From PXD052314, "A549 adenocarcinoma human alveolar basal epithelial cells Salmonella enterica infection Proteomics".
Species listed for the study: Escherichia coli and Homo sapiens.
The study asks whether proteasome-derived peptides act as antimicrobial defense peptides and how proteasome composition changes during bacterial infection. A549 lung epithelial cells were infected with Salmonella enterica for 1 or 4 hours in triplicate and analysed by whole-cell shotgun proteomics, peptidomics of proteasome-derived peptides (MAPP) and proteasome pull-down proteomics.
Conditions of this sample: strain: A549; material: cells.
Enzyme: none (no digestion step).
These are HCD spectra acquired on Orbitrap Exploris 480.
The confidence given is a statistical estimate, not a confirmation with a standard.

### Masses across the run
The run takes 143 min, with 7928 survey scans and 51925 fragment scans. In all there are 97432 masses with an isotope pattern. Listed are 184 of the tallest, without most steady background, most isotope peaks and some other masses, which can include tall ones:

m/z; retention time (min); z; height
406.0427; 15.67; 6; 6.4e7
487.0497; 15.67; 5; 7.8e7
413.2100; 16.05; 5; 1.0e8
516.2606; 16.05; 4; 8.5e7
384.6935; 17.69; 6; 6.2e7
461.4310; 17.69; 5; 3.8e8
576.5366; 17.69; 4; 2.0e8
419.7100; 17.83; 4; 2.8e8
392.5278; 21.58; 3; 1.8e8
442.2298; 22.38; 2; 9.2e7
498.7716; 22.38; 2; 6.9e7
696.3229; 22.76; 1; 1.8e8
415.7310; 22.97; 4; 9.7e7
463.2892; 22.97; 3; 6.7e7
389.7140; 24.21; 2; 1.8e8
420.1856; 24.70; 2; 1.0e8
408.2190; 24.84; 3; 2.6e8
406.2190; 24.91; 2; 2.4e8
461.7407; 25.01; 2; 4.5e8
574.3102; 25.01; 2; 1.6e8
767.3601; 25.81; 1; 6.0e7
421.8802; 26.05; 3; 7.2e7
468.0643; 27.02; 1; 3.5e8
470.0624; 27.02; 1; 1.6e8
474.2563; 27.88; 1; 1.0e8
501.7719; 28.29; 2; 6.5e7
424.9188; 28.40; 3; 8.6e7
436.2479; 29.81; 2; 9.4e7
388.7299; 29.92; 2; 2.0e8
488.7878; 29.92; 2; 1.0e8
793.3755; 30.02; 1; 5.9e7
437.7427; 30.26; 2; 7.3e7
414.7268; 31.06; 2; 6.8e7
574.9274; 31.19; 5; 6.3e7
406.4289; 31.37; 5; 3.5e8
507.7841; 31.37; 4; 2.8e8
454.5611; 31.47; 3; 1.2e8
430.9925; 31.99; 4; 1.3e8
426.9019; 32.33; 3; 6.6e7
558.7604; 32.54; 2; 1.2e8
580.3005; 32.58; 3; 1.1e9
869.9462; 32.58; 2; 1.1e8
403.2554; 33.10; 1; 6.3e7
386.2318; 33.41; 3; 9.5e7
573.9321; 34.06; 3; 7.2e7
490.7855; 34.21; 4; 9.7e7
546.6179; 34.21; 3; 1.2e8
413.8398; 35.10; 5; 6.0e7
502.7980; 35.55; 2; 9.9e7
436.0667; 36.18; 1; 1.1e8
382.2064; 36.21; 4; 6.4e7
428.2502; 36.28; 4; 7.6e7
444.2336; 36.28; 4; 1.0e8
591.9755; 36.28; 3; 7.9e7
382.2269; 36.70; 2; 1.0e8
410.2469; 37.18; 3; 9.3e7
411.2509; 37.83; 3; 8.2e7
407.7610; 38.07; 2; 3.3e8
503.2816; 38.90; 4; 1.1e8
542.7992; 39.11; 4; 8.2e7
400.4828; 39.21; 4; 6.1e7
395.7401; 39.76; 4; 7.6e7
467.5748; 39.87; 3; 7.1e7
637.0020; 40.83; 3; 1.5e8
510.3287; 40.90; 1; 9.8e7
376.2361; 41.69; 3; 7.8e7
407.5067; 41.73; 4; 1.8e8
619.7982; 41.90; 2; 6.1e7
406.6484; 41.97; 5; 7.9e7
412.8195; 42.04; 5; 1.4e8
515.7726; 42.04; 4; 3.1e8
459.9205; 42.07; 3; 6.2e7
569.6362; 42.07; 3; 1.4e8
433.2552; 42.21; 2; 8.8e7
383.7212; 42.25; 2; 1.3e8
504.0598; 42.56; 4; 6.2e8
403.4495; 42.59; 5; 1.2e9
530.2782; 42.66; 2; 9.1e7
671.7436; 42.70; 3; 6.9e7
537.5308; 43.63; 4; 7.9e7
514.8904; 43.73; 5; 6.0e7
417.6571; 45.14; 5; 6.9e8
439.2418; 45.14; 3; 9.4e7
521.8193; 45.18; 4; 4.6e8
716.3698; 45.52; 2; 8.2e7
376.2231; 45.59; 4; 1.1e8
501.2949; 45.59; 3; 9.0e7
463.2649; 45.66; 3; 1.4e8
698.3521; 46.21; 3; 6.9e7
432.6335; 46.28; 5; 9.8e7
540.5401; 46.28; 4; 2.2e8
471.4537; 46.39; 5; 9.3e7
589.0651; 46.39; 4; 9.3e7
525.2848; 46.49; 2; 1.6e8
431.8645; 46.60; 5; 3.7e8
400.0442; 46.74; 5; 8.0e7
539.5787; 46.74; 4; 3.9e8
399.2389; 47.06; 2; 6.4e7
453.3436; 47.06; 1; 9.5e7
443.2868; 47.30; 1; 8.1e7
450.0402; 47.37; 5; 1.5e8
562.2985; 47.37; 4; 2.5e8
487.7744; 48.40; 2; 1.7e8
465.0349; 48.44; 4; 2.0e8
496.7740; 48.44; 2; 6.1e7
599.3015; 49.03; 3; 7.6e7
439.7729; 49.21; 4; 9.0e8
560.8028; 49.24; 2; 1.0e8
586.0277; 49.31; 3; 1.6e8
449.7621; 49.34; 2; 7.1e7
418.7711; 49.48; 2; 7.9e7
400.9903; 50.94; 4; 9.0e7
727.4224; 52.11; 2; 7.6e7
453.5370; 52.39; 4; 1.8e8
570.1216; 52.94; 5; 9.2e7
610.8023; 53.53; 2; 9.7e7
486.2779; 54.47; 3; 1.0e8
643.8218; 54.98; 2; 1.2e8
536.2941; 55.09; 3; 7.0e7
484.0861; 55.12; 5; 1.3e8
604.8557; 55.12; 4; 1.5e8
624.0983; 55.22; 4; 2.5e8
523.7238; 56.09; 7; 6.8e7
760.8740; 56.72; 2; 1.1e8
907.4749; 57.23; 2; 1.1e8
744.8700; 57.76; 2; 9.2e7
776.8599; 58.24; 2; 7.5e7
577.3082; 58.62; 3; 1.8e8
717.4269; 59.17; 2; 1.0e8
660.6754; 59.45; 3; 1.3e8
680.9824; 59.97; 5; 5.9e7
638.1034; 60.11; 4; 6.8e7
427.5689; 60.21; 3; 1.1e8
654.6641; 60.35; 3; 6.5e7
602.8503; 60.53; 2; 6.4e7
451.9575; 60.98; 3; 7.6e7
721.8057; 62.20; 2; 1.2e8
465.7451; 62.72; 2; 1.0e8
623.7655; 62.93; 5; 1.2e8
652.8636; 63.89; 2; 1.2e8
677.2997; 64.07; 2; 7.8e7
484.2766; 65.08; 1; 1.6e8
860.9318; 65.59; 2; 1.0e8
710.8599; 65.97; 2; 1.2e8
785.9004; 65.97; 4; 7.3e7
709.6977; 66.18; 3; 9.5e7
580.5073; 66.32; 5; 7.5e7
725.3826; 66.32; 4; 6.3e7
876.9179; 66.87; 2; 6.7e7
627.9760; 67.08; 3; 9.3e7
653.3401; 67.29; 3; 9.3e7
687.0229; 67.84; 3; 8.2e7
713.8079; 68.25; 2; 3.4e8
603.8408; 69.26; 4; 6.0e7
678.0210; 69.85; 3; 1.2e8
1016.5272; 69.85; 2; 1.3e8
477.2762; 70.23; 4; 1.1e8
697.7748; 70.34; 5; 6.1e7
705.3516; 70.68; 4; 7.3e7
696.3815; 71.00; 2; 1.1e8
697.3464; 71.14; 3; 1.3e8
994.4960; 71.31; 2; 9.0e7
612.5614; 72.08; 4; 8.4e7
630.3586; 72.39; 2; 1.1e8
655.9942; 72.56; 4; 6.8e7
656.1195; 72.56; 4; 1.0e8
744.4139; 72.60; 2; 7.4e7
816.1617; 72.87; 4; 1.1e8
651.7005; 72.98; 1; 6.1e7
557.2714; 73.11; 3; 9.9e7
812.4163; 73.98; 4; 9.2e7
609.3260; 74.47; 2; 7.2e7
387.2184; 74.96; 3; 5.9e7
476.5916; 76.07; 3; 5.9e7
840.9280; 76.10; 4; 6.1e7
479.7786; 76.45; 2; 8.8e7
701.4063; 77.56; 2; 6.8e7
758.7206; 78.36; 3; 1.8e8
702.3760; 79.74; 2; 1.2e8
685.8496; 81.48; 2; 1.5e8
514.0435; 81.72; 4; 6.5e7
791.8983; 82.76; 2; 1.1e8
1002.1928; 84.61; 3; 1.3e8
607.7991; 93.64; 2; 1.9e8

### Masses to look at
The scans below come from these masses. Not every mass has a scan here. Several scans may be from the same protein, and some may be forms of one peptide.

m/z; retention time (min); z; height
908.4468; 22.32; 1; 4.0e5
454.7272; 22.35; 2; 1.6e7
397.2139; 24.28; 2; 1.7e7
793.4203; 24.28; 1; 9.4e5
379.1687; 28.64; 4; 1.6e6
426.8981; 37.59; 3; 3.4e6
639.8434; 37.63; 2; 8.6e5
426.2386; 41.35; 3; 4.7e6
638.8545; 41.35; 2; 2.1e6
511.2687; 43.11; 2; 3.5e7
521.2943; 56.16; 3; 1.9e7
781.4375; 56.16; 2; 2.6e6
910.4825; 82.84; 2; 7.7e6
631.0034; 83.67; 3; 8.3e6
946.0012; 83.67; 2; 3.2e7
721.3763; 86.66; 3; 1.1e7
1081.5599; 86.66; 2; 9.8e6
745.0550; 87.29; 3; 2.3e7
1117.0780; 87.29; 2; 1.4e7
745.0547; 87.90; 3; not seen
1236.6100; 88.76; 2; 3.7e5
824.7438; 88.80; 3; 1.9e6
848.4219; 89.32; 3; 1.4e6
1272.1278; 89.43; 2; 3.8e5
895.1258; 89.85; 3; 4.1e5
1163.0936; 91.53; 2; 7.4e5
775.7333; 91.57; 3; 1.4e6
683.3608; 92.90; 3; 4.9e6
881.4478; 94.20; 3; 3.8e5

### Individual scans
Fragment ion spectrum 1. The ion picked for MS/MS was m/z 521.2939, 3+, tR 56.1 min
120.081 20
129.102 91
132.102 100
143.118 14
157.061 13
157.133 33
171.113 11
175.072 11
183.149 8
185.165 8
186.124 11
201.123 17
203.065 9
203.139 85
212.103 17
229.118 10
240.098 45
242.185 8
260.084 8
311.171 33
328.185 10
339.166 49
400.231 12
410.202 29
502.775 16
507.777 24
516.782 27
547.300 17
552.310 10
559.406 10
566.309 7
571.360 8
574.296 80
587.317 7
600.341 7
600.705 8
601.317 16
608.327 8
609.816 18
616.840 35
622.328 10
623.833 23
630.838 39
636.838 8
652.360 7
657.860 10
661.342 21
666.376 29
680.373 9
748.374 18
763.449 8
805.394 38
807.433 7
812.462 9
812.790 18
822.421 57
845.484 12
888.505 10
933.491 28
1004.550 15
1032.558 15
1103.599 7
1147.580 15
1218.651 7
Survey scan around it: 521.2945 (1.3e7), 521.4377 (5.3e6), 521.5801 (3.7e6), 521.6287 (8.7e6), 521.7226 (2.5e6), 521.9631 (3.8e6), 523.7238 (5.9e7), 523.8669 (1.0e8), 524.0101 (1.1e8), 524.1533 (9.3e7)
Top hit: TRAAFNSGKVDIVAI
Posterior probability: 0.99
Competing matches: none
From: Glyceraldehyde-3-phosphate dehydrogenase (GAPDH, P04406)
Explained peaks: 132.10: y1; 203.14: y2; 574.30: b11(2+); 630.84: b12(2+); 805.39: b8; 933.49: b9; 516.78: b10(2+); 507.78: b10-H2O(2+); 661.34: b6; 120.08: imm. F; 748.37: b7; 547.30: b5; 201.12: int DI-CO; 1032.56: b10; 1147.58: b11; 143.12: int VA-CO; 400.23: b4; 171.11: int VA; 186.12: int GK; 622.33: b12-NH3(2+); 328.19: int VDI; 229.12: int DI; 680.37: b13(2+)

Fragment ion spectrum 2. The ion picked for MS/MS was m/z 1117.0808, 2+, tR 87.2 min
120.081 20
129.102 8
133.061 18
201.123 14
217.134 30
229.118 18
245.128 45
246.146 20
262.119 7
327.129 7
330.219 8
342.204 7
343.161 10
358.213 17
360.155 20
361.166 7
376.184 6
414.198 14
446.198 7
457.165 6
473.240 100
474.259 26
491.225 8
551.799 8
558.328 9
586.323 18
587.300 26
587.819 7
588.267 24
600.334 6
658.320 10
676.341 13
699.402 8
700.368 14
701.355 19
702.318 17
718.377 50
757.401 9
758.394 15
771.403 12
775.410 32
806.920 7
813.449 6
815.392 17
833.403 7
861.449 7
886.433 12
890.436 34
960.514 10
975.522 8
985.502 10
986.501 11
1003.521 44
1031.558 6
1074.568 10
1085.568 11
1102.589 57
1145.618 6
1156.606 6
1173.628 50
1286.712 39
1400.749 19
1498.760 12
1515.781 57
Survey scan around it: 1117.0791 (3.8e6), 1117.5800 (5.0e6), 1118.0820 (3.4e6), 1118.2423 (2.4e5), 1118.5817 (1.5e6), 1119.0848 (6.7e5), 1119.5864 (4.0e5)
Top hit: AAFNSGKVDIVAINDPFIDLN
Posterior probability: 0.99
Competing matches: none
From: Glyceraldehyde-3-phosphate dehydrogenase (GAPDH, P04406)
Explained peaks: 473.24: int DPFI; 1515.78: b15; 1102.59: b11; 718.38: y6; 1173.63: b12; 245.13: int PF; 1003.52: b10; 1286.71: b13; 890.44: b9; 775.41: b8; 217.13: int PF-CO; 474.26: y4; 120.08: imm. F; 360.16: int DPF; 246.15: y2; 701.36: y6-NH3; 1400.75: b14; 586.32: int PFIDL; 133.06: y1; 229.12: y2-NH3; 815.39: y7-H2O; 358.21: int PFI; 758.39: b15(2+); 414.20: int AIND; 700.37: y6-H2O; 676.34: b7; 1498.76: b15-NH3; 1085.57: b11-NH3; 986.50: b10-NH3; 343.16: y3-H2O; 985.50: b10-H2O; 757.40: b8-H2O; 551.80: b11(2+); 491.23: b5; 975.52: a10; 262.12: int FN; 342.20: int IDL; 806.92: b16(2+); 327.13: int NDP; 833.40: y7; 376.18: int FID; 1156.61: b12-NH3

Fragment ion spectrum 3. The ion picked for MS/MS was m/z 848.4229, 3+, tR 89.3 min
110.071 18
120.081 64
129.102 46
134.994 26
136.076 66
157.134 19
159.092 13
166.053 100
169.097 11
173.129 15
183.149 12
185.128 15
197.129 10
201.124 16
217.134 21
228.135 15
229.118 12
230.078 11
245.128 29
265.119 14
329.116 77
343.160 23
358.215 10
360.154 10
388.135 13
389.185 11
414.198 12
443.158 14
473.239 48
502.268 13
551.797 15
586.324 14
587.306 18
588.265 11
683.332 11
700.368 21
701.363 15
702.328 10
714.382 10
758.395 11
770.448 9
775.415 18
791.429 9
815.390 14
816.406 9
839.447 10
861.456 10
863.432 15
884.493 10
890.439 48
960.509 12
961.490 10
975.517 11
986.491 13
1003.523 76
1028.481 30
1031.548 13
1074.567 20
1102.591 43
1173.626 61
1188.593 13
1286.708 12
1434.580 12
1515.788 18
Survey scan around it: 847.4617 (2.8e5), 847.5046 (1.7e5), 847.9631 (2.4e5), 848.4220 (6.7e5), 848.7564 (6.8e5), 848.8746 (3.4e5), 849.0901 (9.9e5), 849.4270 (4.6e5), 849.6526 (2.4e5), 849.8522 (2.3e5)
Compared with scan 2, this peptide measures about 310.10 Da heavier. The peaks in common include that scan's b9, b10, b11, b11(2+), b12, b13, b15 and b15(2+). Moved by the same mass: that scan's y1 to 443.16 (y3 here), y6 to 1028.48 (y8 here).
Top hit: AAFNSGKVDIVAINDPFIDLNYM[+15.9949]
Posterior probability: 0.90
Competing matches: none
From: Glyceraldehyde-3-phosphate dehydrogenase (GAPDH, P04406)
Explained peaks: 166.05: y1; 329.12: y2; 1003.52: b10; 136.08: imm. Y; 120.08: imm. F; 1173.63: b12; 473.24: int DPFI; 890.44: b9; 1102.59: b11; 1028.48: y8; 245.13: int PF; 343.16: int IND; 700.37: int PFIDLN; 217.13: int PF-CO; 157.13: int AI-CO; 587.31: b12(2+); 1515.79: b15; 775.42: b8; 201.12: int DI-CO; 185.13: int AI; 551.80: b11(2+); 228.14: int IN; 443.16: y3; 586.32: int PFIDL; 265.12: y2-CH4SO; 502.27: b10(2+); 986.49: b10-NH3; 414.20: int AIND; 1286.71: b13; 229.12: int DI; 758.40: b15(2+); 230.08: int ND; 358.22: int PFI; 360.15: int DPF

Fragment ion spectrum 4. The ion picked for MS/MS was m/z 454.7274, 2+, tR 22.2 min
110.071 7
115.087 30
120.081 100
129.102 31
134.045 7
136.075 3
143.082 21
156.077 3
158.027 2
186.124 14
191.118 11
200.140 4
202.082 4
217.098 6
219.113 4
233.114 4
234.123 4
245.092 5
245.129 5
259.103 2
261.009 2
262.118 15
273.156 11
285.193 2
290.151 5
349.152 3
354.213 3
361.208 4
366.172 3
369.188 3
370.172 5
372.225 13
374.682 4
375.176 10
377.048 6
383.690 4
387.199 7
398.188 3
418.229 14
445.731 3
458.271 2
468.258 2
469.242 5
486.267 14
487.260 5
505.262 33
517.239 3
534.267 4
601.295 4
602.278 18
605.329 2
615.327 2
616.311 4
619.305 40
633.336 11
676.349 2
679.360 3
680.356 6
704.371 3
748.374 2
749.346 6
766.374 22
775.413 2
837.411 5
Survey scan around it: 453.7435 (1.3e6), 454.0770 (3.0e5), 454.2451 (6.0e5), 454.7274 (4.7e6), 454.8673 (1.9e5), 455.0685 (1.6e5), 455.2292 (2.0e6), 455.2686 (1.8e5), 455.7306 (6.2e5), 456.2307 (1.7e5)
Top hit: AAFNSGKVD
Posterior probability: 0.99
Competing matches: none
From: Glyceraldehyde-3-phosphate dehydrogenase (GAPDH, P04406)
Explained peaks: 120.08: imm. F; 619.31: y6; 505.26: y5; 115.09: a2; 766.37: y7; 143.08: b2; 602.28: y6-NH3; 262.12: int FN; 186.12: int GK; 418.23: y4; 372.23: int SGKV; 191.12: int AF-CO; 273.16: int SGK; 375.18: y7-NH3(2+); 134.05: y1; 387.20: int NSGK; 749.35: y7-NH3; 837.41: y8; 290.15: b3; 601.30: y6-H2O; 202.08: int NS; 233.11: y2; 374.68: y7-H2O(2+); 361.21: y3; 383.69: y7(2+); 234.12: int FN-CO; 219.11: int AF; 349.15: int FNS; 285.19: int GKV; 775.41: b8; 259.10: int NSG

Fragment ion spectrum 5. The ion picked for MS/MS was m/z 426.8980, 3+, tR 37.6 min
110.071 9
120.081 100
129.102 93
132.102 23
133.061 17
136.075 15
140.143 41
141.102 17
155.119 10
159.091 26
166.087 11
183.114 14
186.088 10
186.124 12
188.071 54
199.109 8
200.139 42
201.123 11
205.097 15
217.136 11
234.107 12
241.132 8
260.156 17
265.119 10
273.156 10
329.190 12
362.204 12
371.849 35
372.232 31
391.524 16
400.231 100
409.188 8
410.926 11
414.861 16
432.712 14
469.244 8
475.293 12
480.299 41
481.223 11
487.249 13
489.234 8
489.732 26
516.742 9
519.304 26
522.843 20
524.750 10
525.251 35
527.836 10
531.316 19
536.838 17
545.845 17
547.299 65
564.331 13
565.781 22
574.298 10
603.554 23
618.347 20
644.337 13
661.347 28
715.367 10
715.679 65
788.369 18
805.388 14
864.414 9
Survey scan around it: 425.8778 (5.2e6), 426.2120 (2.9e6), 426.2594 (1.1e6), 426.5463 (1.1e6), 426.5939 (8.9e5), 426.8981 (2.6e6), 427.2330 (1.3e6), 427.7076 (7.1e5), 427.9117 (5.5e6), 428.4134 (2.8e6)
Compared with scan 1, this peptide measures about 283.19 Da lighter. Shared peaks include scan 1's b4, b5, b6, b8, b11(2+) and y1.
Top hit: TRAAFNSGKVDI
Posterior probability: 0.99
Competing matches: none
From: Glyceraldehyde-3-phosphate dehydrogenase (GAPDH, P04406)
Explained peaks: 400.23: b4; 120.08: imm. F; 547.30: b5; 661.35: b6; 519.30: a5; 132.10: y1; 565.78: b11-NH3(2+); 618.35: y6; 531.32: y5; 788.37: b8-NH3; 805.39: b8; 329.19: b3; 574.30: b11(2+); 273.16: int SGK; 715.37: y7-NH3; 241.13: b2-NH3

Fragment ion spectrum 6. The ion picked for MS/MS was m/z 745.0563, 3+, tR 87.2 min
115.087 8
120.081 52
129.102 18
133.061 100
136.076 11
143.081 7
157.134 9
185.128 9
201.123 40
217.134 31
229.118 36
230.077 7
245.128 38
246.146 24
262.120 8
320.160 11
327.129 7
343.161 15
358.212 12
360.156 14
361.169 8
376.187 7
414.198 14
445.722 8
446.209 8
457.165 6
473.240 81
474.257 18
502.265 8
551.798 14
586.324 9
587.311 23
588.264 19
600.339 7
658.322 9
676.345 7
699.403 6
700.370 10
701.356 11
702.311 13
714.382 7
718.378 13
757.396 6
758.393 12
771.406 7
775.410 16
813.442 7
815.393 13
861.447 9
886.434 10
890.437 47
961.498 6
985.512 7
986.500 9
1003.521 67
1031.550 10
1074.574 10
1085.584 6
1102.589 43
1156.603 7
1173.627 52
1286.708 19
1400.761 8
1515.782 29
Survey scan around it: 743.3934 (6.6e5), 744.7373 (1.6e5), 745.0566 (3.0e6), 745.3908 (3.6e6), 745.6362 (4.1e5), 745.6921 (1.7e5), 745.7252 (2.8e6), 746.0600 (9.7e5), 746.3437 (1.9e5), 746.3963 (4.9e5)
Same neutral mass as scan 2, at another charge and at about the same time. Shared peaks include scan 2's b13, b14, b15, b15(2+), y1, y2, y4 and y6.
Top hit: AAFNSGKVDIVAINDPFIDLN
Posterior probability: 0.99
Competing matches: none
From: Glyceraldehyde-3-phosphate dehydrogenase (GAPDH, P04406)
Explained peaks: 133.06: y1; 473.24: int DPFI; 1003.52: b10; 1173.63: b12; 120.08: imm. F; 890.44: b9; 1102.59: b11; 245.13: int PF; 229.12: y2-NH3; 217.13: int PF-CO; 1515.78: b15; 246.15: y2; 587.31: b12(2+); 1286.71: b13; 474.26: y4; 775.41: b8; 343.16: y3-H2O; 360.16: int DPF; 551.80: b11(2+); 414.20: int AIND; 718.38: y6; 815.39: y7-H2O; 358.21: int PFI; 758.39: b15(2+); 701.36: y6-NH3; 700.37: y6-H2O; 986.50: b10-NH3; 586.32: int PFIDL; 157.13: int AI-CO; 185.13: int AI; 115.09: a2; 1400.76: b14; 502.27: b10(2+); 361.17: y3; 262.12: int FN; 445.72: b9(2+); 143.08: b2; 327.13: int NDP; 230.08: int ND; 985.51: b10-H2O; 376.19: int FID; 1156.60: b12-NH3; 676.35: b7; 757.40: b8-H2O

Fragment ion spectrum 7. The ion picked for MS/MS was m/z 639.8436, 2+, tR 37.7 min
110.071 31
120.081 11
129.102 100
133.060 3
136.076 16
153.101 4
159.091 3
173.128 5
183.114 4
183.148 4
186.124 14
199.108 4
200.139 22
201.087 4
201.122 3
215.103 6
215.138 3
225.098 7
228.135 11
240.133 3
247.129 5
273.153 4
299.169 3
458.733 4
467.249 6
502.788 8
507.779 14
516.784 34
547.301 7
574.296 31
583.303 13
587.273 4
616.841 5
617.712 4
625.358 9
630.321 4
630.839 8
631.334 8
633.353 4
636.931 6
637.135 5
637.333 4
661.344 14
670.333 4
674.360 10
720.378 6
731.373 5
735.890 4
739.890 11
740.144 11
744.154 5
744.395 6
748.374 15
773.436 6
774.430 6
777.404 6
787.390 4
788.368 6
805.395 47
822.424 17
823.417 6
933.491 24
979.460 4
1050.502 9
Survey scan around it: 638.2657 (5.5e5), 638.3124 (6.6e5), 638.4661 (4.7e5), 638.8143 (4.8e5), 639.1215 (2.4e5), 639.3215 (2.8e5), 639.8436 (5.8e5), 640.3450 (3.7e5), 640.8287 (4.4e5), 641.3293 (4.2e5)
Same neutral mass as scan 5, in a different charge state and at about the same time. Recurring here: scan 5's b5, b6, b8 and b11(2+).
Top hit: TRAAFNSGKVDI
Posterior probability: 0.99
Competing matches: none
From: Glyceraldehyde-3-phosphate dehydrogenase (GAPDH, P04406)
Explained peaks: 805.40: b8; 516.78: b10(2+); 574.30: b11(2+); 933.49: b9; 748.37: b7; 507.78: b10-H2O(2+); 661.34: b6; 120.08: imm. F; 631.33: precursor-NH3(2+); 630.84: precursor-H2O(2+); 547.30: b5; 467.25: b9(2+); 777.40: a8; 720.38: a7; 788.37: b8-NH3; 247.13: y2; 273.15: int SGK; 787.39: b8-H2O; 458.73: b9-NH3(2+)

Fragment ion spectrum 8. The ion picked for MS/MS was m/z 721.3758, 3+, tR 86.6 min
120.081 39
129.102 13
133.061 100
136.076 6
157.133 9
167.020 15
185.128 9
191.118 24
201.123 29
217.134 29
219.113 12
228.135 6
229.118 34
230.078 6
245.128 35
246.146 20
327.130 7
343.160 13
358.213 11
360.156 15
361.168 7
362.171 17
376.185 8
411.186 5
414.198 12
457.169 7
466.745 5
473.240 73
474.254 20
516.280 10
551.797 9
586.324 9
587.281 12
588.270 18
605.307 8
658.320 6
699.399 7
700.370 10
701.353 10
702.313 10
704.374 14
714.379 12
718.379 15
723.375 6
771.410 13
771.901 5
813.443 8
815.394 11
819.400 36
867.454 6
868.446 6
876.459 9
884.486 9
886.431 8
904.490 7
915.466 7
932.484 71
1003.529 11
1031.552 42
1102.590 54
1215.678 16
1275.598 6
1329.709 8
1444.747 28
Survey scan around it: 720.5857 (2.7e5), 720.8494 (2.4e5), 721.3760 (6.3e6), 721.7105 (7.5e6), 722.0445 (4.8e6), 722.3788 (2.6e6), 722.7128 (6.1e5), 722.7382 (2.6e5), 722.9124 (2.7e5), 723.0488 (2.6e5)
Relative to scan 2, this peptide measures about 71.04 Da lighter. The peaks in common include that scan's y1, y2, y4 and y6. Moved by the same mass: scan 2's b7 to 605.31 (b6 here), b8 to 704.37 (b7 here), b9 to 819.40 (b8 here), b10 to 932.48 (b9 here), b11 to 1031.55 (b10 here).
Top hit: AFNSGKVDIVAINDPFIDLN
Posterior probability: 0.99
Competing matches: none
From: Glyceraldehyde-3-phosphate dehydrogenase (GAPDH, P04406)
Explained peaks: 133.06: y1; 473.24: int DPFI; 932.48: b9; 1102.59: b11; 1031.55: b10; 120.08: imm. F; 819.40: b8; 245.13: int PF; 229.12: y2-NH3; 217.13: int PF-CO; 1444.75: b14; 191.12: a2; 474.25: y4; 246.15: y2; 1215.68: b12; 718.38: y6; 360.16: int DPF; 704.37: b7; 343.16: y3-H2O; 771.41: b15(2+); 414.20: int AIND; 219.11: b2; 358.21: int PFI; 815.39: y7-H2O; 516.28: b10(2+); 701.35: y6-NH3; 700.37: y6-H2O; 551.80: b11(2+); 586.32: int PFIDL; 185.13: int AI; 157.13: int AI-CO; 1329.71: b13; 376.19: int FID; 605.31: b6; 327.13: int NDP; 915.47: b9-NH3; 361.17: y3; 904.49: a9; 228.14: y2-H2O; 230.08: int ND; 466.75: b9(2+)

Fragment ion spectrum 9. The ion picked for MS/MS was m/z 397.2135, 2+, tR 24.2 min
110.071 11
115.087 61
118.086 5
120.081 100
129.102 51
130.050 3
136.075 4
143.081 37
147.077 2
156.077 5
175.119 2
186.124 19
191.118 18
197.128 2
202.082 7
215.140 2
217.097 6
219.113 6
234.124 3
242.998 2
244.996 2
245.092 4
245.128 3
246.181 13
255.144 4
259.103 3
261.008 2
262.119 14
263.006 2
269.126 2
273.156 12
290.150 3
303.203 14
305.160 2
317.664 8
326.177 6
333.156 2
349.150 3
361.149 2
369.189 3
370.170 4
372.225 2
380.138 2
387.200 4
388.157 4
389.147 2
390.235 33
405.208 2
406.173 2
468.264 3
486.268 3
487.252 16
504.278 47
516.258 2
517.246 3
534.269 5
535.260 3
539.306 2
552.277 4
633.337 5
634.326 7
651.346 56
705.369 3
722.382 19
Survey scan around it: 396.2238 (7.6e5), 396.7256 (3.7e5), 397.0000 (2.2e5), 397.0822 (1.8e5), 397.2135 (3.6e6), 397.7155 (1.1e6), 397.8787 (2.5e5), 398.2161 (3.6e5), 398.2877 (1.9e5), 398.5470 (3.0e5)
Against scan 4, the neutral mass is about 115.03 Da lighter. Recurring here: that scan's b2 and b3. Moved by the same mass: scan 4's y2 to 118.09 (y1 here), y3 to 246.18 (y2 here), y4 to 303.20 (y3 here), y5 to 390.24 (y4 here), y6 to 504.28 (y5 here).
Top hit: AAFNSGKV
Posterior probability: 0.99
Competing matches: none
From: Glyceraldehyde-3-phosphate dehydrogenase (GAPDH, P04406)
Explained peaks: 120.08: imm. F; 115.09: a2; 651.35: y6; 504.28: y5; 143.08: b2; 390.24: y4; 186.12: int GK; 722.38: y7; 191.12: int AF-CO; 487.25: y5-NH3; 303.20: y3; 262.12: int FN; 246.18: y2; 273.16: int SGK; 317.66: y6-NH3(2+); 202.08: int NS; 634.33: y6-NH3; 326.18: y6(2+); 219.11: int AF; 633.34: y6-H2O; 118.09: y1; 255.14: int SGK-H2O; 387.20: int NSGK; 290.15: b3; 349.15: int FNS; 486.27: y5-H2O; 234.12: int FN-CO; 259.10: int NSG; 406.17: int FNSG; 372.23: y4-H2O; 333.16: int AFN

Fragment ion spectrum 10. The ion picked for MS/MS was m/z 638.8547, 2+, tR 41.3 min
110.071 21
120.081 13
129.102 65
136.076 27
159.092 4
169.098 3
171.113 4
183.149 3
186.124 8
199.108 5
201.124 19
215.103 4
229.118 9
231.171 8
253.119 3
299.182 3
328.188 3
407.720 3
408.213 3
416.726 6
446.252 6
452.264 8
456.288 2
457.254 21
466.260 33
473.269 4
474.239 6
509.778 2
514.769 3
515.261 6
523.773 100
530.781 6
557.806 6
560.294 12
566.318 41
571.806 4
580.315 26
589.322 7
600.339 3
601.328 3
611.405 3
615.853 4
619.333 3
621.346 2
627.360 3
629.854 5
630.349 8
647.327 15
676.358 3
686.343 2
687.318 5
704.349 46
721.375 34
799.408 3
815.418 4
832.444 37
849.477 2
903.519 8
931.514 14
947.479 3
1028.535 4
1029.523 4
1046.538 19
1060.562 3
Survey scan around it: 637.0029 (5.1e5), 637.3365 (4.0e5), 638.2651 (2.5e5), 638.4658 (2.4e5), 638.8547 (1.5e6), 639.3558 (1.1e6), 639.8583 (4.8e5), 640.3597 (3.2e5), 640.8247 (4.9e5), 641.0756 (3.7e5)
Top hit: RAAFNSGKVDIV
Posterior probability: 0.99
Competing matches: none
From: Glyceraldehyde-3-phosphate dehydrogenase (GAPDH, P04406)
Explained peaks: 523.77: b10(2+); 704.35: b7; 832.44: b8; 466.26: b9(2+); 580.32: b11(2+); 457.25: b9-H2O(2+); 201.12: int DI-CO; 1046.54: b10; 647.33: b6; 931.51: b9; 120.08: imm. F; 560.29: b5; 229.12: int DI; 186.12: int GK; 231.17: y2; 903.52: a9; 446.25: b4; 515.26: b10-NH3(2+); 416.73: b8(2+); 629.85: precursor-H2O(2+); 687.32: b7-NH3; 815.42: b8-NH3; 571.81: b11-NH3(2+); 1028.54: b10-H2O; 215.10: int VD; 619.33: a6; 676.36: a7; 328.19: y3-H2O; 299.18: b3; 408.21: b8-NH3(2+); 514.77: b10-H2O(2+); 407.72: b8-H2O(2+); 686.34: b7-H2O

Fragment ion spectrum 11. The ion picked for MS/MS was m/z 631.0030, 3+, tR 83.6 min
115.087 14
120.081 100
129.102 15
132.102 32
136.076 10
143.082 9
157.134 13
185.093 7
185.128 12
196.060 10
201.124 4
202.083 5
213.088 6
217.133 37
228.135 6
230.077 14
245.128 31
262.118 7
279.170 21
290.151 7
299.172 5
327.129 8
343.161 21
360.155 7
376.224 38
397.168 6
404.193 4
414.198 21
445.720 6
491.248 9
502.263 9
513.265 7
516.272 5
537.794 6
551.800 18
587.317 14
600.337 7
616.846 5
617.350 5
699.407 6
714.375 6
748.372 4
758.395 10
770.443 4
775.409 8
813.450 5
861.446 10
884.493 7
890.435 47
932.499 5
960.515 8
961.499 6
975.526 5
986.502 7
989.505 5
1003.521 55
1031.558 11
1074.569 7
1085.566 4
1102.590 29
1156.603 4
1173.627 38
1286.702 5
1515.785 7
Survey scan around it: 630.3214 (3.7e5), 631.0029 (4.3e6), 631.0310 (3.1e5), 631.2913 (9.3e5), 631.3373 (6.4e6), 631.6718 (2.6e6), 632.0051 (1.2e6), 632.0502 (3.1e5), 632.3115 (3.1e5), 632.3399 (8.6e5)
Against scan 2, the neutral mass is about 342.16 Da lighter. The peaks in common include scan 2's b9, b10, b11, b11(2+), b12, b13, b15 and b15(2+). Shifted by that mass: scan 2's y4 to 132.10 (y1 here), y6 to 376.22 (y3 here), y7 to 491.25 (y4 here).
Top hit: AAFNSGKVDIVAINDPFI
Posterior probability: 0.99
Competing matches: none
From: Glyceraldehyde-3-phosphate dehydrogenase (GAPDH, P04406)
Explained peaks: 120.08: imm. F; 1003.52: b10; 890.44: b9; 1173.63: b12; 376.22: y3; 217.13: int PF-CO; 132.10: y1; 245.13: int PF; 1102.59: b11; 414.20: int AIND; 343.16: int IND; 279.17: y2; 551.80: b11(2+); 230.08: int ND; 115.09: a2; 587.32: b12(2+); 157.13: int AI-CO; 185.13: int AI; 758.40: b15(2+); 143.08: b2; 491.25: y4; 502.26: b10(2+); 327.13: int NDP; 775.41: b8; 262.12: int FN; 1515.79: b15; 360.16: int DPF; 290.15: b3; 185.09: int DP-CO; 986.50: b10-NH3; 228.14: int IN; 445.72: b9(2+); 213.09: int DP; 202.08: int NS; 299.17: int AIN; 975.53: a10; 1286.70: b13; 404.19: b4; 1156.60: b12-NH3; 1085.57: b11-NH3

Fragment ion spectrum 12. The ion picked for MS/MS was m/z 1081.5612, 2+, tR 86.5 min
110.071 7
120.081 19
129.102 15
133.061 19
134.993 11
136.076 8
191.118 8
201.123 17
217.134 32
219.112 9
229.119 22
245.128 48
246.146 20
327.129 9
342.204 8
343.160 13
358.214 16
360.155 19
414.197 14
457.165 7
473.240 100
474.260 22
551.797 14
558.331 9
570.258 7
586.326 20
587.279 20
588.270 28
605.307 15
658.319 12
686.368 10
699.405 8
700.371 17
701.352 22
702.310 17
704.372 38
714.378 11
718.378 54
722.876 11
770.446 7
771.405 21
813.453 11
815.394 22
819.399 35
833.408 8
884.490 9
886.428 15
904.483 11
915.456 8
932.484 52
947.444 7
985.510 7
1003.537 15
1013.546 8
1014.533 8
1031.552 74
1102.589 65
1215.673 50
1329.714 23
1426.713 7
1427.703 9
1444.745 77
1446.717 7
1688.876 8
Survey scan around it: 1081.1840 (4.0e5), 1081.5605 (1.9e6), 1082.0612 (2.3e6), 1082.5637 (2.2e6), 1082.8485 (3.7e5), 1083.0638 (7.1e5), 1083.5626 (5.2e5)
The same neutral mass as scan 8, in a different charge state and at about the same time. Shared peaks include scan 8's b12, b13, b14, b15(2+), y1, y2, y4 and y6.
Top hit: AFNSGKVDIVAINDPFIDLN
Posterior probability: 0.99
Competing matches: none
From: Glyceraldehyde-3-phosphate dehydrogenase (GAPDH, P04406)
Explained peaks: 473.24: int DPFI; 1444.75: b14; 1031.55: b10; 1102.59: b11; 718.38: y6; 932.48: b9; 1215.67: b12; 245.13: int PF; 704.37: b7; 819.40: b8; 217.13: int PF-CO; 1329.71: b13; 474.26: y4; 701.35: y6-NH3; 815.39: y7-H2O; 229.12: y2-NH3; 771.41: b15(2+); 246.15: y2; 586.33: int PFIDL; 133.06: y1; 120.08: imm. F; 360.16: int DPF; 700.37: y6-H2O; 358.21: int PFI; 605.31: b6; 414.20: int AIND; 551.80: b11(2+); 343.16: y3-H2O; 722.88: b14(2+); 904.48: a9; 686.37: b7-H2O; 1427.70: b14-NH3; 219.11: b2; 327.13: int NDP; 915.46: b9-NH3; 342.20: int IDL; 1014.53: b10-NH3; 833.41: y7; 1013.55: b10-H2O; 191.12: a2; 1688.88: b16; 947.44: y8

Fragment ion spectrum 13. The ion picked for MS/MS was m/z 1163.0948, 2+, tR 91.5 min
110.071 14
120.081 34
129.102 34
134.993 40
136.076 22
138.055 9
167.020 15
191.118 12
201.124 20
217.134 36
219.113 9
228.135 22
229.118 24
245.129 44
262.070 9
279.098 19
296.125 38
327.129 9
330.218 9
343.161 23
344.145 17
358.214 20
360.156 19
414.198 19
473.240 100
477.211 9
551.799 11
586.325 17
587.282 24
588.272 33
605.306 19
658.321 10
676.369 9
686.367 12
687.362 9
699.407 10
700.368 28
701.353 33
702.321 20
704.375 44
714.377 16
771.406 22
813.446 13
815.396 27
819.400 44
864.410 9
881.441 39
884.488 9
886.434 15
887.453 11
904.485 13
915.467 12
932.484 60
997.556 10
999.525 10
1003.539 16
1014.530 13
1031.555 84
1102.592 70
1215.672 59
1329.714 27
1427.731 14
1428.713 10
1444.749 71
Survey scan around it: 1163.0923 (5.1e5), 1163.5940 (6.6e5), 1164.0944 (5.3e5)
Against scan 12, the neutral mass is about 163.07 Da heavier. Shared peaks include that scan's b9, b10, b11, b11(2+), b12, b13, b14 and b15(2+). Shifted by that mass: scan 12's y1 to 296.13 (y2 here), y6 to 881.44 (y7 here).
Top hit: AFNSGKVDIVAINDPFIDLNY
Posterior probability: 0.99
Competing matches: none
From: Glyceraldehyde-3-phosphate dehydrogenase (GAPDH, P04406)
Explained peaks: 473.24: int DPFI; 1031.56: b10; 1444.75: b14; 1102.59: b11; 932.48: b9; 1215.67: b12; 819.40: b8; 704.38: b7; 245.13: int PF; 881.44: y7; 296.13: y2; 217.13: int PF-CO; 120.08: imm. F; 700.37: int PFIDLN; 1329.71: b13; 229.12: int DI; 343.16: int IND; 228.14: int IN; 136.08: imm. Y; 771.41: b15(2+); 358.21: int PFI; 201.12: int DI-CO; 360.16: int DPF; 605.31: b6; 414.20: int AIND; 279.10: y2-NH3; 586.33: int PFIDL; 1427.73: b14-NH3; 1014.53: b10-NH3; 904.49: a9; 686.37: b7-H2O; 915.47: b9-NH3; 191.12: a2; 551.80: b11(2+); 327.13: int NDP; 864.41: y7-NH3; 219.11: b2; 477.21: b5

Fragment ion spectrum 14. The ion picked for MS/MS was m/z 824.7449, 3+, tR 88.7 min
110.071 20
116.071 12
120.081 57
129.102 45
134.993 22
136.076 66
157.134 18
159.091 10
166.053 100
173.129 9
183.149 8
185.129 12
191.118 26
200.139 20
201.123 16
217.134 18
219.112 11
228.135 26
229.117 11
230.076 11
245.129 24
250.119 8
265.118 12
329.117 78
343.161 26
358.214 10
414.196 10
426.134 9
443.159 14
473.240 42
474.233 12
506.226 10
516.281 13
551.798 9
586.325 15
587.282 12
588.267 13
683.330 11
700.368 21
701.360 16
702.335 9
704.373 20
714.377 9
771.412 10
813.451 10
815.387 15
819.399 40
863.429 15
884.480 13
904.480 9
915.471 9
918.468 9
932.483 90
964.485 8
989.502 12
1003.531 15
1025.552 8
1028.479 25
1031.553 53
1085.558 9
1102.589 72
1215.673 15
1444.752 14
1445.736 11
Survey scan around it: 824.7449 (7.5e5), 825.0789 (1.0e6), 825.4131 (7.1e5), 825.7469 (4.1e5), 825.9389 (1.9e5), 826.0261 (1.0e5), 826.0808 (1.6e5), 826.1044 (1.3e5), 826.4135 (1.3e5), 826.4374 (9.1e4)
Relative to scan 3, the neutral mass is about 71.03 Da lighter. Recurring here: that scan's y1, y2, y3 and y8. Moved by the same mass, divided by the ion's charge: scan 3's b8 to 704.37 (b7 here), b9 to 819.40 (b8 here), b10 to 932.48 (b9 here), b11 to 1031.55 (b10 here), b11(2+) to 516.28 (b10(2+) here).
Top hit: AFNSGKVDIVAINDPFIDLNYM[+15.9949]
Posterior probability: 0.99
Competing matches: none
From: Glyceraldehyde-3-phosphate dehydrogenase (GAPDH, P04406)
Explained peaks: 166.05: y1; 932.48: b9; 329.12: y2; 1102.59: b11; 136.08: imm. Y; 120.08: imm. F; 1031.55: b10; 473.24: int DPFI; 819.40: b8; 228.14: int IN; 191.12: a2; 343.16: int IND; 1028.48: y8; 245.13: int PF; 700.37: int PFIDLN; 200.14: int IN-CO; 704.37: b7; 157.13: int AI-CO; 217.13: int PF-CO; 201.12: int DI-CO; 586.33: int PFIDL; 1215.67: b12; 443.16: y3; 1444.75: b14; 516.28: b10(2+); 185.13: int AI; 989.50: y17-H2O(2+); 265.12: y2-CH4SO; 230.08: int ND; 219.11: b2; 229.12: int DI; 414.20: int AIND; 506.23: int DLNY; 358.21: int PFI; 426.13: y3-NH3; 1085.56: b11-NH3; 551.80: b11(2+)

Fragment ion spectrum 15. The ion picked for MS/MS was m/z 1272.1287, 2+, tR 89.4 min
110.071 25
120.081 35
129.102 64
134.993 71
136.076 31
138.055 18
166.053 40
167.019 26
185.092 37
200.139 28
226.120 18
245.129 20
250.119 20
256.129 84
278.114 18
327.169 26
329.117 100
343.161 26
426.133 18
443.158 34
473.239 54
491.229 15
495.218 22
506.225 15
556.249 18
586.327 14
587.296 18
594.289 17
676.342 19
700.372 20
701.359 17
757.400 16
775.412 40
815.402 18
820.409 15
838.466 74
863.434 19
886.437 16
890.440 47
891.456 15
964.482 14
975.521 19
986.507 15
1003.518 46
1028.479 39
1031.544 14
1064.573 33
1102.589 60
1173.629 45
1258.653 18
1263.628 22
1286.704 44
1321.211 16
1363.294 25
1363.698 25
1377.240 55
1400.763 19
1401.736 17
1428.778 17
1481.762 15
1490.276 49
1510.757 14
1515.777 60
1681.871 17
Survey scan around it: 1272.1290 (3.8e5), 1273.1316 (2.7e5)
Same neutral mass as scan 3, in a different charge state and at about the same time. Recurring here: scan 3's b11, b12, b13, b15, y1, y2, y3 and y8.
Top hit: AAFNSGKVDIVAINDPFIDLNYM[+15.9949]
Posterior probability: 0.99
Competing matches: none
From: Glyceraldehyde-3-phosphate dehydrogenase (GAPDH, P04406)
Explained peaks: 329.12: y2; 1102.59: b11; 1515.78: b15; 473.24: int DPFI; 890.44: b9; 1003.52: b10; 1173.63: b12; 1286.70: b13; 775.41: b8; 166.05: y1; 1028.48: y8; 120.08: imm. F; 443.16: y3; 136.08: imm. Y; 343.16: int IND; 1263.63: precursor-NH3(2+); 700.37: int PFIDLN; 1400.76: b14; 975.52: a10; 676.34: b7; 426.13: y3-NH3; 556.25: y4; 757.40: b8-H2O; 986.51: b10-NH3; 491.23: b5; 506.23: int DLNY; 964.48: y8-CH4SO; 586.33: int PFIDL

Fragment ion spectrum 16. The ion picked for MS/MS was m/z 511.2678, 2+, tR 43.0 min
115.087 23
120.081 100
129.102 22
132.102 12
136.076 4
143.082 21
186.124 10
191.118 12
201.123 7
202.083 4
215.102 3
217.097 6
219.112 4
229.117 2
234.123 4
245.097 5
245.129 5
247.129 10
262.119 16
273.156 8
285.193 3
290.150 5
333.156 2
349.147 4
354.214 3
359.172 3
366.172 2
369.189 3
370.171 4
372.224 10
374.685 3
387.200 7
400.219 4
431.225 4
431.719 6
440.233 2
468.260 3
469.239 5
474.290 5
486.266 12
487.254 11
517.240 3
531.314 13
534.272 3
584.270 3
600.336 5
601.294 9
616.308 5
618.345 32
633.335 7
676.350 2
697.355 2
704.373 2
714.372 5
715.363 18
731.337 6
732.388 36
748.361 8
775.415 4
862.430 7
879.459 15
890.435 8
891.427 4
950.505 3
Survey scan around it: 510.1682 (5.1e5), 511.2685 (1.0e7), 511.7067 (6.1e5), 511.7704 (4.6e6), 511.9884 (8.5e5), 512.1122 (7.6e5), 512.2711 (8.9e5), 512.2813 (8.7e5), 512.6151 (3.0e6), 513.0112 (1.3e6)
Compared with scan 4, the neutral mass is about 113.08 Da heavier. Shared peaks include that scan's b2, b3 and b8. Shifted by that mass: scan 4's y1 to 247.13 (y2 here), y3 to 474.29 (y4 here), y4 to 531.31 (y5 here), y5 to 618.35 (y6 here), y6 to 732.39 (y7 here).
Top hit: AAFNSGKVDI
Posterior probability: 0.99
Competing matches: none
From: Glyceraldehyde-3-phosphate dehydrogenase (GAPDH, P04406)
Explained peaks: 120.08: imm. F; 732.39: y7; 618.35: y6; 115.09: a2; 143.08: b2; 715.36: y7-NH3; 262.12: int FN; 879.46: y8; 531.31: y5; 191.12: int AF-CO; 132.10: y1; 372.22: int SGKV; 186.12: int GK; 247.13: y2; 273.16: int SGK; 890.44: b9; 862.43: y8-NH3; 387.20: int NSGK; 431.72: y8-NH3(2+); 290.15: b3; 474.29: y4; 714.37: y7-H2O; 600.34: y6-H2O; 202.08: int NS; 219.11: int AF; 775.42: b8; 400.22: int GKVD; 234.12: int FN-CO; 431.23: y8-H2O(2+); 215.10: int VD; 285.19: int GKV; 440.23: y8(2+); 333.16: int AFN; 229.12: y2-H2O

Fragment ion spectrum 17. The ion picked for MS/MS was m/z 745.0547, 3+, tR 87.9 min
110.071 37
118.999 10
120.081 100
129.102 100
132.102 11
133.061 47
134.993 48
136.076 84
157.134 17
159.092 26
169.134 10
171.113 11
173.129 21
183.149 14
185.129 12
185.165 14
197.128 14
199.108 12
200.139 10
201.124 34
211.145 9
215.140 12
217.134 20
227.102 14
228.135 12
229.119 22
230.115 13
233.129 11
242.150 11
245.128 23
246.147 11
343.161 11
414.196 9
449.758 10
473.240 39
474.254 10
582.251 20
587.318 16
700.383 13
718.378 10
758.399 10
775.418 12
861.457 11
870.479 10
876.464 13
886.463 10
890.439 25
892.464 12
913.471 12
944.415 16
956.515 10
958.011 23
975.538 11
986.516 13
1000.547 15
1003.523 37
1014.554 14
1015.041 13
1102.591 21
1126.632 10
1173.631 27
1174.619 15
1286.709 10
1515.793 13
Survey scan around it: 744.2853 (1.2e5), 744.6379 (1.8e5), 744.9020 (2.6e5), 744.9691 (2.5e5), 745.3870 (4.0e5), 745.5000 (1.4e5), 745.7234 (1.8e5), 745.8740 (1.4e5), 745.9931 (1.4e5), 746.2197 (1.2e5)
Same neutral mass as scan 2, in a different charge state. Shared peaks include that scan's b12, b13, b15, b15(2+), y1, y2, y4 and y6.
Top hit: AAFNSGKVDIVAINDPFIDLN
Posterior probability: 0.99
Competing matches: none
From: Glyceraldehyde-3-phosphate dehydrogenase (GAPDH, P04406)
Explained peaks: 120.08: imm. F; 133.06: y1; 473.24: int DPFI; 1003.52: b10; 1173.63: b12; 890.44: b9; 229.12: y2-NH3; 1102.59: b11; 587.32: b12(2+); 1515.79: b15; 775.42: b8; 228.14: y2-H2O; 343.16: y3-H2O; 246.15: y2; 758.40: b15(2+); 1286.71: b13; 474.25: y4; 718.38: y6; 414.20: int AIND

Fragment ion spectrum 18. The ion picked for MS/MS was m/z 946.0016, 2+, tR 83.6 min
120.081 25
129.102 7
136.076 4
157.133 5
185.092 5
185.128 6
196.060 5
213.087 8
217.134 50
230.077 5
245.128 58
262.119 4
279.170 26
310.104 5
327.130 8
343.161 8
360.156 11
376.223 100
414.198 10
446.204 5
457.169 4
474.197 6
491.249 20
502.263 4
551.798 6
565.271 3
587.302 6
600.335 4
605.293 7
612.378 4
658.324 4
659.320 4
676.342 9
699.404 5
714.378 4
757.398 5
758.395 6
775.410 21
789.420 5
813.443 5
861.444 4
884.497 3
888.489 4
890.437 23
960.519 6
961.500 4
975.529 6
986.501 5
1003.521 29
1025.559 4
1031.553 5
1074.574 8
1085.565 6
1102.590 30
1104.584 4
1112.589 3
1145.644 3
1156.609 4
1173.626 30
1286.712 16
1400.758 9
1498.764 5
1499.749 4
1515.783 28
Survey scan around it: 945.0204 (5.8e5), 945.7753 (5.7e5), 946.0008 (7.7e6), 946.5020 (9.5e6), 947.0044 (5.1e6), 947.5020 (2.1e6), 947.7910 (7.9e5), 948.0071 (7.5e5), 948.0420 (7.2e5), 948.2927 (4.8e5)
Same neutral mass as scan 11, at another charge and at about the same time. The peaks in common include that scan's b11(2+), b12, b13, b15, b15(2+), y2, y3 and y4.
Top hit: AAFNSGKVDIVAINDPFI
Posterior probability: 0.99
Competing matches: none
From: Glyceraldehyde-3-phosphate dehydrogenase (GAPDH, P04406)
Explained peaks: 376.22: y3; 245.13: int PF; 217.13: int PF-CO; 1102.59: b11; 1173.63: b12; 1003.52: b10; 1515.78: b15; 279.17: y2; 120.08: imm. F; 890.44: b9; 775.41: b8; 491.25: y4; 1286.71: b13; 360.16: int DPF; 414.20: int AIND; 676.34: b7; 1400.76: b14; 213.09: int DP; 327.13: int NDP; 343.16: int IND; 605.29: y5; 1085.57: b11-NH3; 474.20: b5-NH3; 185.13: int AI; 551.80: b11(2+); 975.53: a10; 758.40: b15(2+); 757.40: b8-H2O; 986.50: b10-NH3; 185.09: int DP-CO; 789.42: y7; 1498.76: b15-NH3; 157.13: int AI-CO; 230.08: int ND; 262.12: int FN; 1156.61: b12-NH3; 659.32: b7-NH3; 888.49: y8; 502.26: b10(2+)

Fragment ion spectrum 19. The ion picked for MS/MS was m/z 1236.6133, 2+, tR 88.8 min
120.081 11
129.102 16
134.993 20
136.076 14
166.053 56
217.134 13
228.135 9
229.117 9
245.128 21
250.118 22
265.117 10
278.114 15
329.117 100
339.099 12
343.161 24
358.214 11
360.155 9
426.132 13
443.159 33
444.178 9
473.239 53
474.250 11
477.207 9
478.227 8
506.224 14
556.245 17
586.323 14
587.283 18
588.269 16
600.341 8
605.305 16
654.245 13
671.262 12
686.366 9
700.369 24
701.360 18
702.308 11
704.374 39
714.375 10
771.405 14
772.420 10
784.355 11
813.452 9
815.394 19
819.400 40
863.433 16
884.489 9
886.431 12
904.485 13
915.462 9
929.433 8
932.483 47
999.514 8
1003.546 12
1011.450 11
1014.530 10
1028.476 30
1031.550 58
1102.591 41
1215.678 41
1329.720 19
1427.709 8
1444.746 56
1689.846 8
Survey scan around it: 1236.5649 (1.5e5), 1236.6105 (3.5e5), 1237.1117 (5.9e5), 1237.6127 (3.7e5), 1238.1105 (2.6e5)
Same neutral mass as scan 14, in a different charge state and at about the same time. Shared peaks include scan 14's b10, b11, b12, b14, y1, y2, y3 and y8.
Top hit: AFNSGKVDIVAINDPFIDLNYM[+15.9949]
Posterior probability: 0.99
Competing matches: none
From: Glyceraldehyde-3-phosphate dehydrogenase (GAPDH, P04406)
Explained peaks: 329.12: y2; 1031.55: b10; 1444.75: b14; 166.05: y1; 473.24: int DPFI; 932.48: b9; 1215.68: b12; 1102.59: b11; 819.40: b8; 704.37: b7; 443.16: y3; 1028.48: y8; 343.16: int IND; 700.37: int PFIDLN; 250.12: int NY-CO; 245.13: int PF; 1329.72: b13; 556.25: y4; 605.31: b6; 278.11: int NY; 771.41: b15(2+); 586.32: int PFIDL; 506.22: int DLNY; 136.08: imm. Y; 217.13: int PF-CO; 426.13: y3-NH3; 654.25: y5-NH3; 904.49: a9; 120.08: imm. F; 1011.45: y8-NH3; 784.36: y6; 358.21: int PFI; 265.12: y2-CH4SO; 1014.53: b10-NH3; 686.37: b7-H2O; 360.16: int DPF; 228.14: int IN; 477.21: b5; 915.46: b9-NH3; 229.12: int DI; 1427.71: b14-NH3

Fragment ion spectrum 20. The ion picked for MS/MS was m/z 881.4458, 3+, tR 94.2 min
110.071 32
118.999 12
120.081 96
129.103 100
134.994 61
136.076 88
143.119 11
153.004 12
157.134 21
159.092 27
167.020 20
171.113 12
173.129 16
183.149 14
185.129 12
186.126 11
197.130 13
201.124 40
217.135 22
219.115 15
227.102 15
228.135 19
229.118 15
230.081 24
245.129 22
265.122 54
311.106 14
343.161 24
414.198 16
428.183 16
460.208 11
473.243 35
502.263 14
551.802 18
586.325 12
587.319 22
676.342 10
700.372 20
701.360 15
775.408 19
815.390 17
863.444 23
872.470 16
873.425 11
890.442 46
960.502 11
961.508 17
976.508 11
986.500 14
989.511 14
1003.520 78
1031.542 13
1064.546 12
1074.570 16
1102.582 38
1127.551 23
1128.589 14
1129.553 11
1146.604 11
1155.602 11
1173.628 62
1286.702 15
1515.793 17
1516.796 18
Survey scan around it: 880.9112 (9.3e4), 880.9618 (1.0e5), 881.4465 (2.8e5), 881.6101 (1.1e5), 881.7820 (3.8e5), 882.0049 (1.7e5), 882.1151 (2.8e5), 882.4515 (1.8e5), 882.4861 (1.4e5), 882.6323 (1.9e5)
Compared with scan 3, this peptide measures about 99.07 Da heavier. The peaks in common include scan 3's b10, b10(2+), b11, b11(2+), b12, b12(2+), b13 and b15. Moved by the same mass: scan 3's y1 to 265.12 (y2 here), y2 to 428.18 (y3 here), y8 to 1127.55 (y9 here).
Top hit: AAFNSGKVDIVAINDPFIDLNYM[+15.9949]V
Posterior probability: 0.90
Competing matches: none
From: Glyceraldehyde-3-phosphate dehydrogenase (GAPDH, P04406)
Explained peaks: 120.08: imm. F; 136.08: imm. Y; 1003.52: b10; 1173.63: b12; 265.12: y2; 890.44: b9; 201.12: y2-CH4SO; 1102.58: b11; 473.24: int DPFI; 343.16: int IND; 1127.55: y9; 245.13: int PF; 217.14: int PF-CO; 587.32: b12(2+); 157.13: int AI-CO; 700.37: int PFIDLN; 228.14: int IN; 775.41: b8; 551.80: b11(2+); 1516.80: b15 13C; 1515.79: b15; 414.20: int AIND; 428.18: y3; 219.12: int AF; 1286.70: b13; 229.12: int DI; 311.11: int YM[+15.9949]; 502.26: b10(2+); 986.50: b10-NH3; 171.11: int VA; 586.33: int PFIDL; 185.13: int AI; 143.12: int VA-CO; 1155.60: b12-H2O; 873.43: b9-NH3; 186.13: int GK; 676.34: b7

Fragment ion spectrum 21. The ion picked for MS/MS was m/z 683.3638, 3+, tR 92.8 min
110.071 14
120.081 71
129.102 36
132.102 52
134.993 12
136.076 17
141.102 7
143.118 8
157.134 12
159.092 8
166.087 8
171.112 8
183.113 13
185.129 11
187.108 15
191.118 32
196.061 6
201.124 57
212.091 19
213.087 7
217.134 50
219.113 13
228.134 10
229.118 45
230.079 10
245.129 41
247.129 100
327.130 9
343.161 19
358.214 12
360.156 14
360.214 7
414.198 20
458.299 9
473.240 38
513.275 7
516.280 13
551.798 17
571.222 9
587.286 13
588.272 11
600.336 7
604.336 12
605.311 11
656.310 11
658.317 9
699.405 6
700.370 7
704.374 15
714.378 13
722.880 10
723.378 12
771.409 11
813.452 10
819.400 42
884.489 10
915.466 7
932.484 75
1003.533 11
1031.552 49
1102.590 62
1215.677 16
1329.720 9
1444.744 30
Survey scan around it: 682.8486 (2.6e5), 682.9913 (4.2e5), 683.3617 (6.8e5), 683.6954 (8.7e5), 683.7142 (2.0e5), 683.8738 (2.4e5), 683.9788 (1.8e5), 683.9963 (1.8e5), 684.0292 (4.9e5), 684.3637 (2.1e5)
Compared with scan 8, the neutral mass is about 114.04 Da lighter. Recurring here: scan 8's b10, b10(2+), b11, b11(2+), b12, b13, b14 and b15(2+). Shifted by that mass: scan 8's y3 to 247.13 (y2 here), y4 to 360.21 (y3 here), y6 to 604.34 (y5 here).
Top hit: AFNSGKVDIVAINDPFIDL
Posterior probability: 0.99
Competing matches: none
From: Glyceraldehyde-3-phosphate dehydrogenase (GAPDH, P04406)
Explained peaks: 247.13: y2; 932.48: b9; 120.08: imm. F; 1102.59: b11; 132.10: y1; 217.13: int PF-CO; 1031.55: b10; 229.12: y2-H2O; 819.40: b8; 245.13: int PF; 473.24: int DPFI; 191.12: a2; 1444.74: b14; 414.20: int AIND; 343.16: int IND; 551.80: b11(2+); 1215.68: b12; 704.37: b7; 360.16: int DPF; 516.28: b10(2+); 219.11: b2; 723.38: b14(2+) 13C; 157.13: int AI-CO; 358.21: int PFI; 604.34: y5; 605.31: b6; 771.41: b15(2+); 185.13: int AI; 228.13: int IN; 722.88: b14(2+); 230.08: int ND; 1329.72: b13; 327.13: int NDP; 143.12: int VA-CO; 171.11: int VA; 915.47: b9-NH3; 213.09: int DP; 360.21: y3

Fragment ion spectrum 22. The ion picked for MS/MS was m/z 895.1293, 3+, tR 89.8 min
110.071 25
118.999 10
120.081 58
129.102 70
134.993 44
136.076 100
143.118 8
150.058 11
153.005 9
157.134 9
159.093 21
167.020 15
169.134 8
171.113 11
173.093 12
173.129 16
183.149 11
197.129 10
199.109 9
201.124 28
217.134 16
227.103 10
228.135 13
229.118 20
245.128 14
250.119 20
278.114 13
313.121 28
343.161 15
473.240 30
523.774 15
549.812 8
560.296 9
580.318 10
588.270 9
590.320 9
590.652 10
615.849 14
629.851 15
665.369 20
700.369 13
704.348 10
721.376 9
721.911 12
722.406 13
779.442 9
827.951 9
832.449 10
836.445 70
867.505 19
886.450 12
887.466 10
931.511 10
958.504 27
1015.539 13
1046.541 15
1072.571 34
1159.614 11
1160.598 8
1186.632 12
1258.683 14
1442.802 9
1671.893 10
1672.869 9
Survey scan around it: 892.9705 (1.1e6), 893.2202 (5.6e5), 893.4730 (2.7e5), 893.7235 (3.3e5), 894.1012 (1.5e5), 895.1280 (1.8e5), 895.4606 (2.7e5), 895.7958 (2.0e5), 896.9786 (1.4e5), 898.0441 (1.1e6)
Against scan 10, this peptide measures about 1406.67 Da heavier. Shared peaks include that scan's b5, b7, b8, b9, b10, b10(2+) and b11(2+).
Top hit: RAAFNSGKVDIVAINDPFIDLNYM
Posterior probability: 0.90
Competing matches: none
From: Glyceraldehyde-3-phosphate dehydrogenase (GAPDH, P04406)
Explained peaks: 136.08: imm. Y; 836.45: b16(2+); 120.08: imm. F; 1072.57: b20(2+); 473.24: int DPFI; 201.12: int DI-CO; 313.12: y2; 958.50: b18(2+); 665.37: b13(2+); 229.12: int DI; 250.12: int NY-CO; 217.13: int PF-CO; 629.85: b12(2+); 523.77: b10(2+); 1046.54: b10; 343.16: int IND; 245.13: int PF; 1258.68: b12; 722.41: b14(2+) 13C; 700.37: int PFIDLN; 278.11: int NY; 228.14: int IN; 721.91: b14(2+); 150.06: y1; 171.11: int VA; 1159.61: b11; 704.35: b7; 931.51: b9; 580.32: b11(2+); 1671.89: b16; 832.45: b8; 1442.80: b14; 560.30: b5; 143.12: int VA-CO

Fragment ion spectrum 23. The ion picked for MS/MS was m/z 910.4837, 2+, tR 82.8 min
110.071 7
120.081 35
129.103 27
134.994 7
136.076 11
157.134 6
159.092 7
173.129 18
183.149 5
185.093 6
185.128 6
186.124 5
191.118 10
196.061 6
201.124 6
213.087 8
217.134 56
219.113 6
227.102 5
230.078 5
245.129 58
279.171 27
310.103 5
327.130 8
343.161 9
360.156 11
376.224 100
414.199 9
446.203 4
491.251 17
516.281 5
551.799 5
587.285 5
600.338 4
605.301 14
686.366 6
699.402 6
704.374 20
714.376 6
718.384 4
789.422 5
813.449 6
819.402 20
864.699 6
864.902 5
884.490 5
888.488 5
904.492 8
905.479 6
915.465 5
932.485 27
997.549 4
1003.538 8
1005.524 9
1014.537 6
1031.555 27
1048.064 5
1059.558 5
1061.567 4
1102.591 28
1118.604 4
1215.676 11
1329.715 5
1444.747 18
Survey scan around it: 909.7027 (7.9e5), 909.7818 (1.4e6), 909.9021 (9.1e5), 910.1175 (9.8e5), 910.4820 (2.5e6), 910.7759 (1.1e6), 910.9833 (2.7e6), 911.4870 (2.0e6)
Compared with scan 11, this peptide measures about 71.03 Da lighter. The peaks in common include that scan's y2, y3 and y4. Moved by the same mass: that scan's b3 to 219.11 (b2 here), b8 to 704.37 (b7 here), b9 to 819.40 (b8 here), b10 to 932.49 (b9 here), b11 to 1031.56 (b10 here).
Top hit: AFNSGKVDIVAINDPFI
Posterior probability: 0.99
Competing matches: none
From: Glyceraldehyde-3-phosphate dehydrogenase (GAPDH, P04406)
Explained peaks: 376.22: y3; 245.13: int PF; 217.13: int PF-CO; 120.08: imm. F; 1102.59: b11; 1031.56: b10; 932.49: b9; 279.17: y2; 819.40: b8; 704.37: b7; 1444.75: b14; 491.25: y4; 605.30: b6; 360.16: int DPF; 1215.68: b12; 191.12: a2; 414.20: int AIND; 343.16: int IND; 327.13: int NDP; 213.09: int DP; 904.49: a9; 686.37: b7-H2O; 157.13: int AI-CO; 185.09: int DP-CO; 185.13: int AI; 219.11: b2; 1014.54: b10-NH3; 789.42: y7; 551.80: b11(2+); 230.08: int ND; 888.49: y8; 1329.72: b13; 915.47: b9-NH3; 186.12: int GK; 516.28: b10(2+); 718.38: y6

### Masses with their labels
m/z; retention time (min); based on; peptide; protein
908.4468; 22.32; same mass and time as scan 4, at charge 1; AAFNSGKVD; GAPDH
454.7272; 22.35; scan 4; AAFNSGKVD; GAPDH
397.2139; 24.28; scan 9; AAFNSGKV; GAPDH
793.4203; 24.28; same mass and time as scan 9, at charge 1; AAFNSGKV; GAPDH
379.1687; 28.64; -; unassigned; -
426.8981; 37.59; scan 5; TRAAFNSGKVDI; GAPDH
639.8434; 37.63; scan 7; TRAAFNSGKVDI; GAPDH
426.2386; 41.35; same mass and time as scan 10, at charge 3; RAAFNSGKVDIV; GAPDH
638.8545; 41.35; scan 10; RAAFNSGKVDIV; GAPDH
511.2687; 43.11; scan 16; AAFNSGKVDI; GAPDH
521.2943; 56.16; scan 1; TRAAFNSGKVDIVAI; GAPDH
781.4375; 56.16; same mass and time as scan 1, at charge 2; TRAAFNSGKVDIVAI; GAPDH
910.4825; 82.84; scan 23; AFNSGKVDIVAINDPFI; GAPDH
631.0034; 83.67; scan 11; AAFNSGKVDIVAINDPFI; GAPDH
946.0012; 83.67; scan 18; AAFNSGKVDIVAINDPFI; GAPDH
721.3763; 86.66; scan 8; AFNSGKVDIVAINDPFIDLN; GAPDH
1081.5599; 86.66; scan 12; AFNSGKVDIVAINDPFIDLN; GAPDH
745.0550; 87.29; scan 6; AAFNSGKVDIVAINDPFIDLN; GAPDH
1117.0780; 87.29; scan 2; AAFNSGKVDIVAINDPFIDLN; GAPDH
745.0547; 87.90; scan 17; AAFNSGKVDIVAINDPFIDLN; GAPDH
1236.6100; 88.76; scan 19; AFNSGKVDIVAINDPFIDLNYM[+15.9949]; GAPDH
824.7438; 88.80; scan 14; AFNSGKVDIVAINDPFIDLNYM[+15.9949]; GAPDH
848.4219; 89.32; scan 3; AAFNSGKVDIVAINDPFIDLNYM[+15.9949]; GAPDH
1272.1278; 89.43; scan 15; AAFNSGKVDIVAINDPFIDLNYM[+15.9949]; GAPDH
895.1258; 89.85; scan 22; RAAFNSGKVDIVAINDPFIDLNYM; GAPDH
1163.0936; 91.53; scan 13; AFNSGKVDIVAINDPFIDLNY; GAPDH
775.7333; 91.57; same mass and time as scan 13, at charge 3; AFNSGKVDIVAINDPFIDLNY; GAPDH
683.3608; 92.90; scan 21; AFNSGKVDIVAINDPFIDL; GAPDH
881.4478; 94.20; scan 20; AAFNSGKVDIVAINDPFIDLNYM[+15.9949]V; GAPDH

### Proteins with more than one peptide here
- Scans 1, 2, 3, 4, 5, 6, 7, 8, 9, 10, 11, 12, 13, 14, 15, 16, 17, 18, 19, 20, 21, 22 and 23: 16 peptides of Glyceraldehyde-3-phosphate dehydrogenase (GAPDH, P04406). These scans cover residues 19-44 of its 335 residues.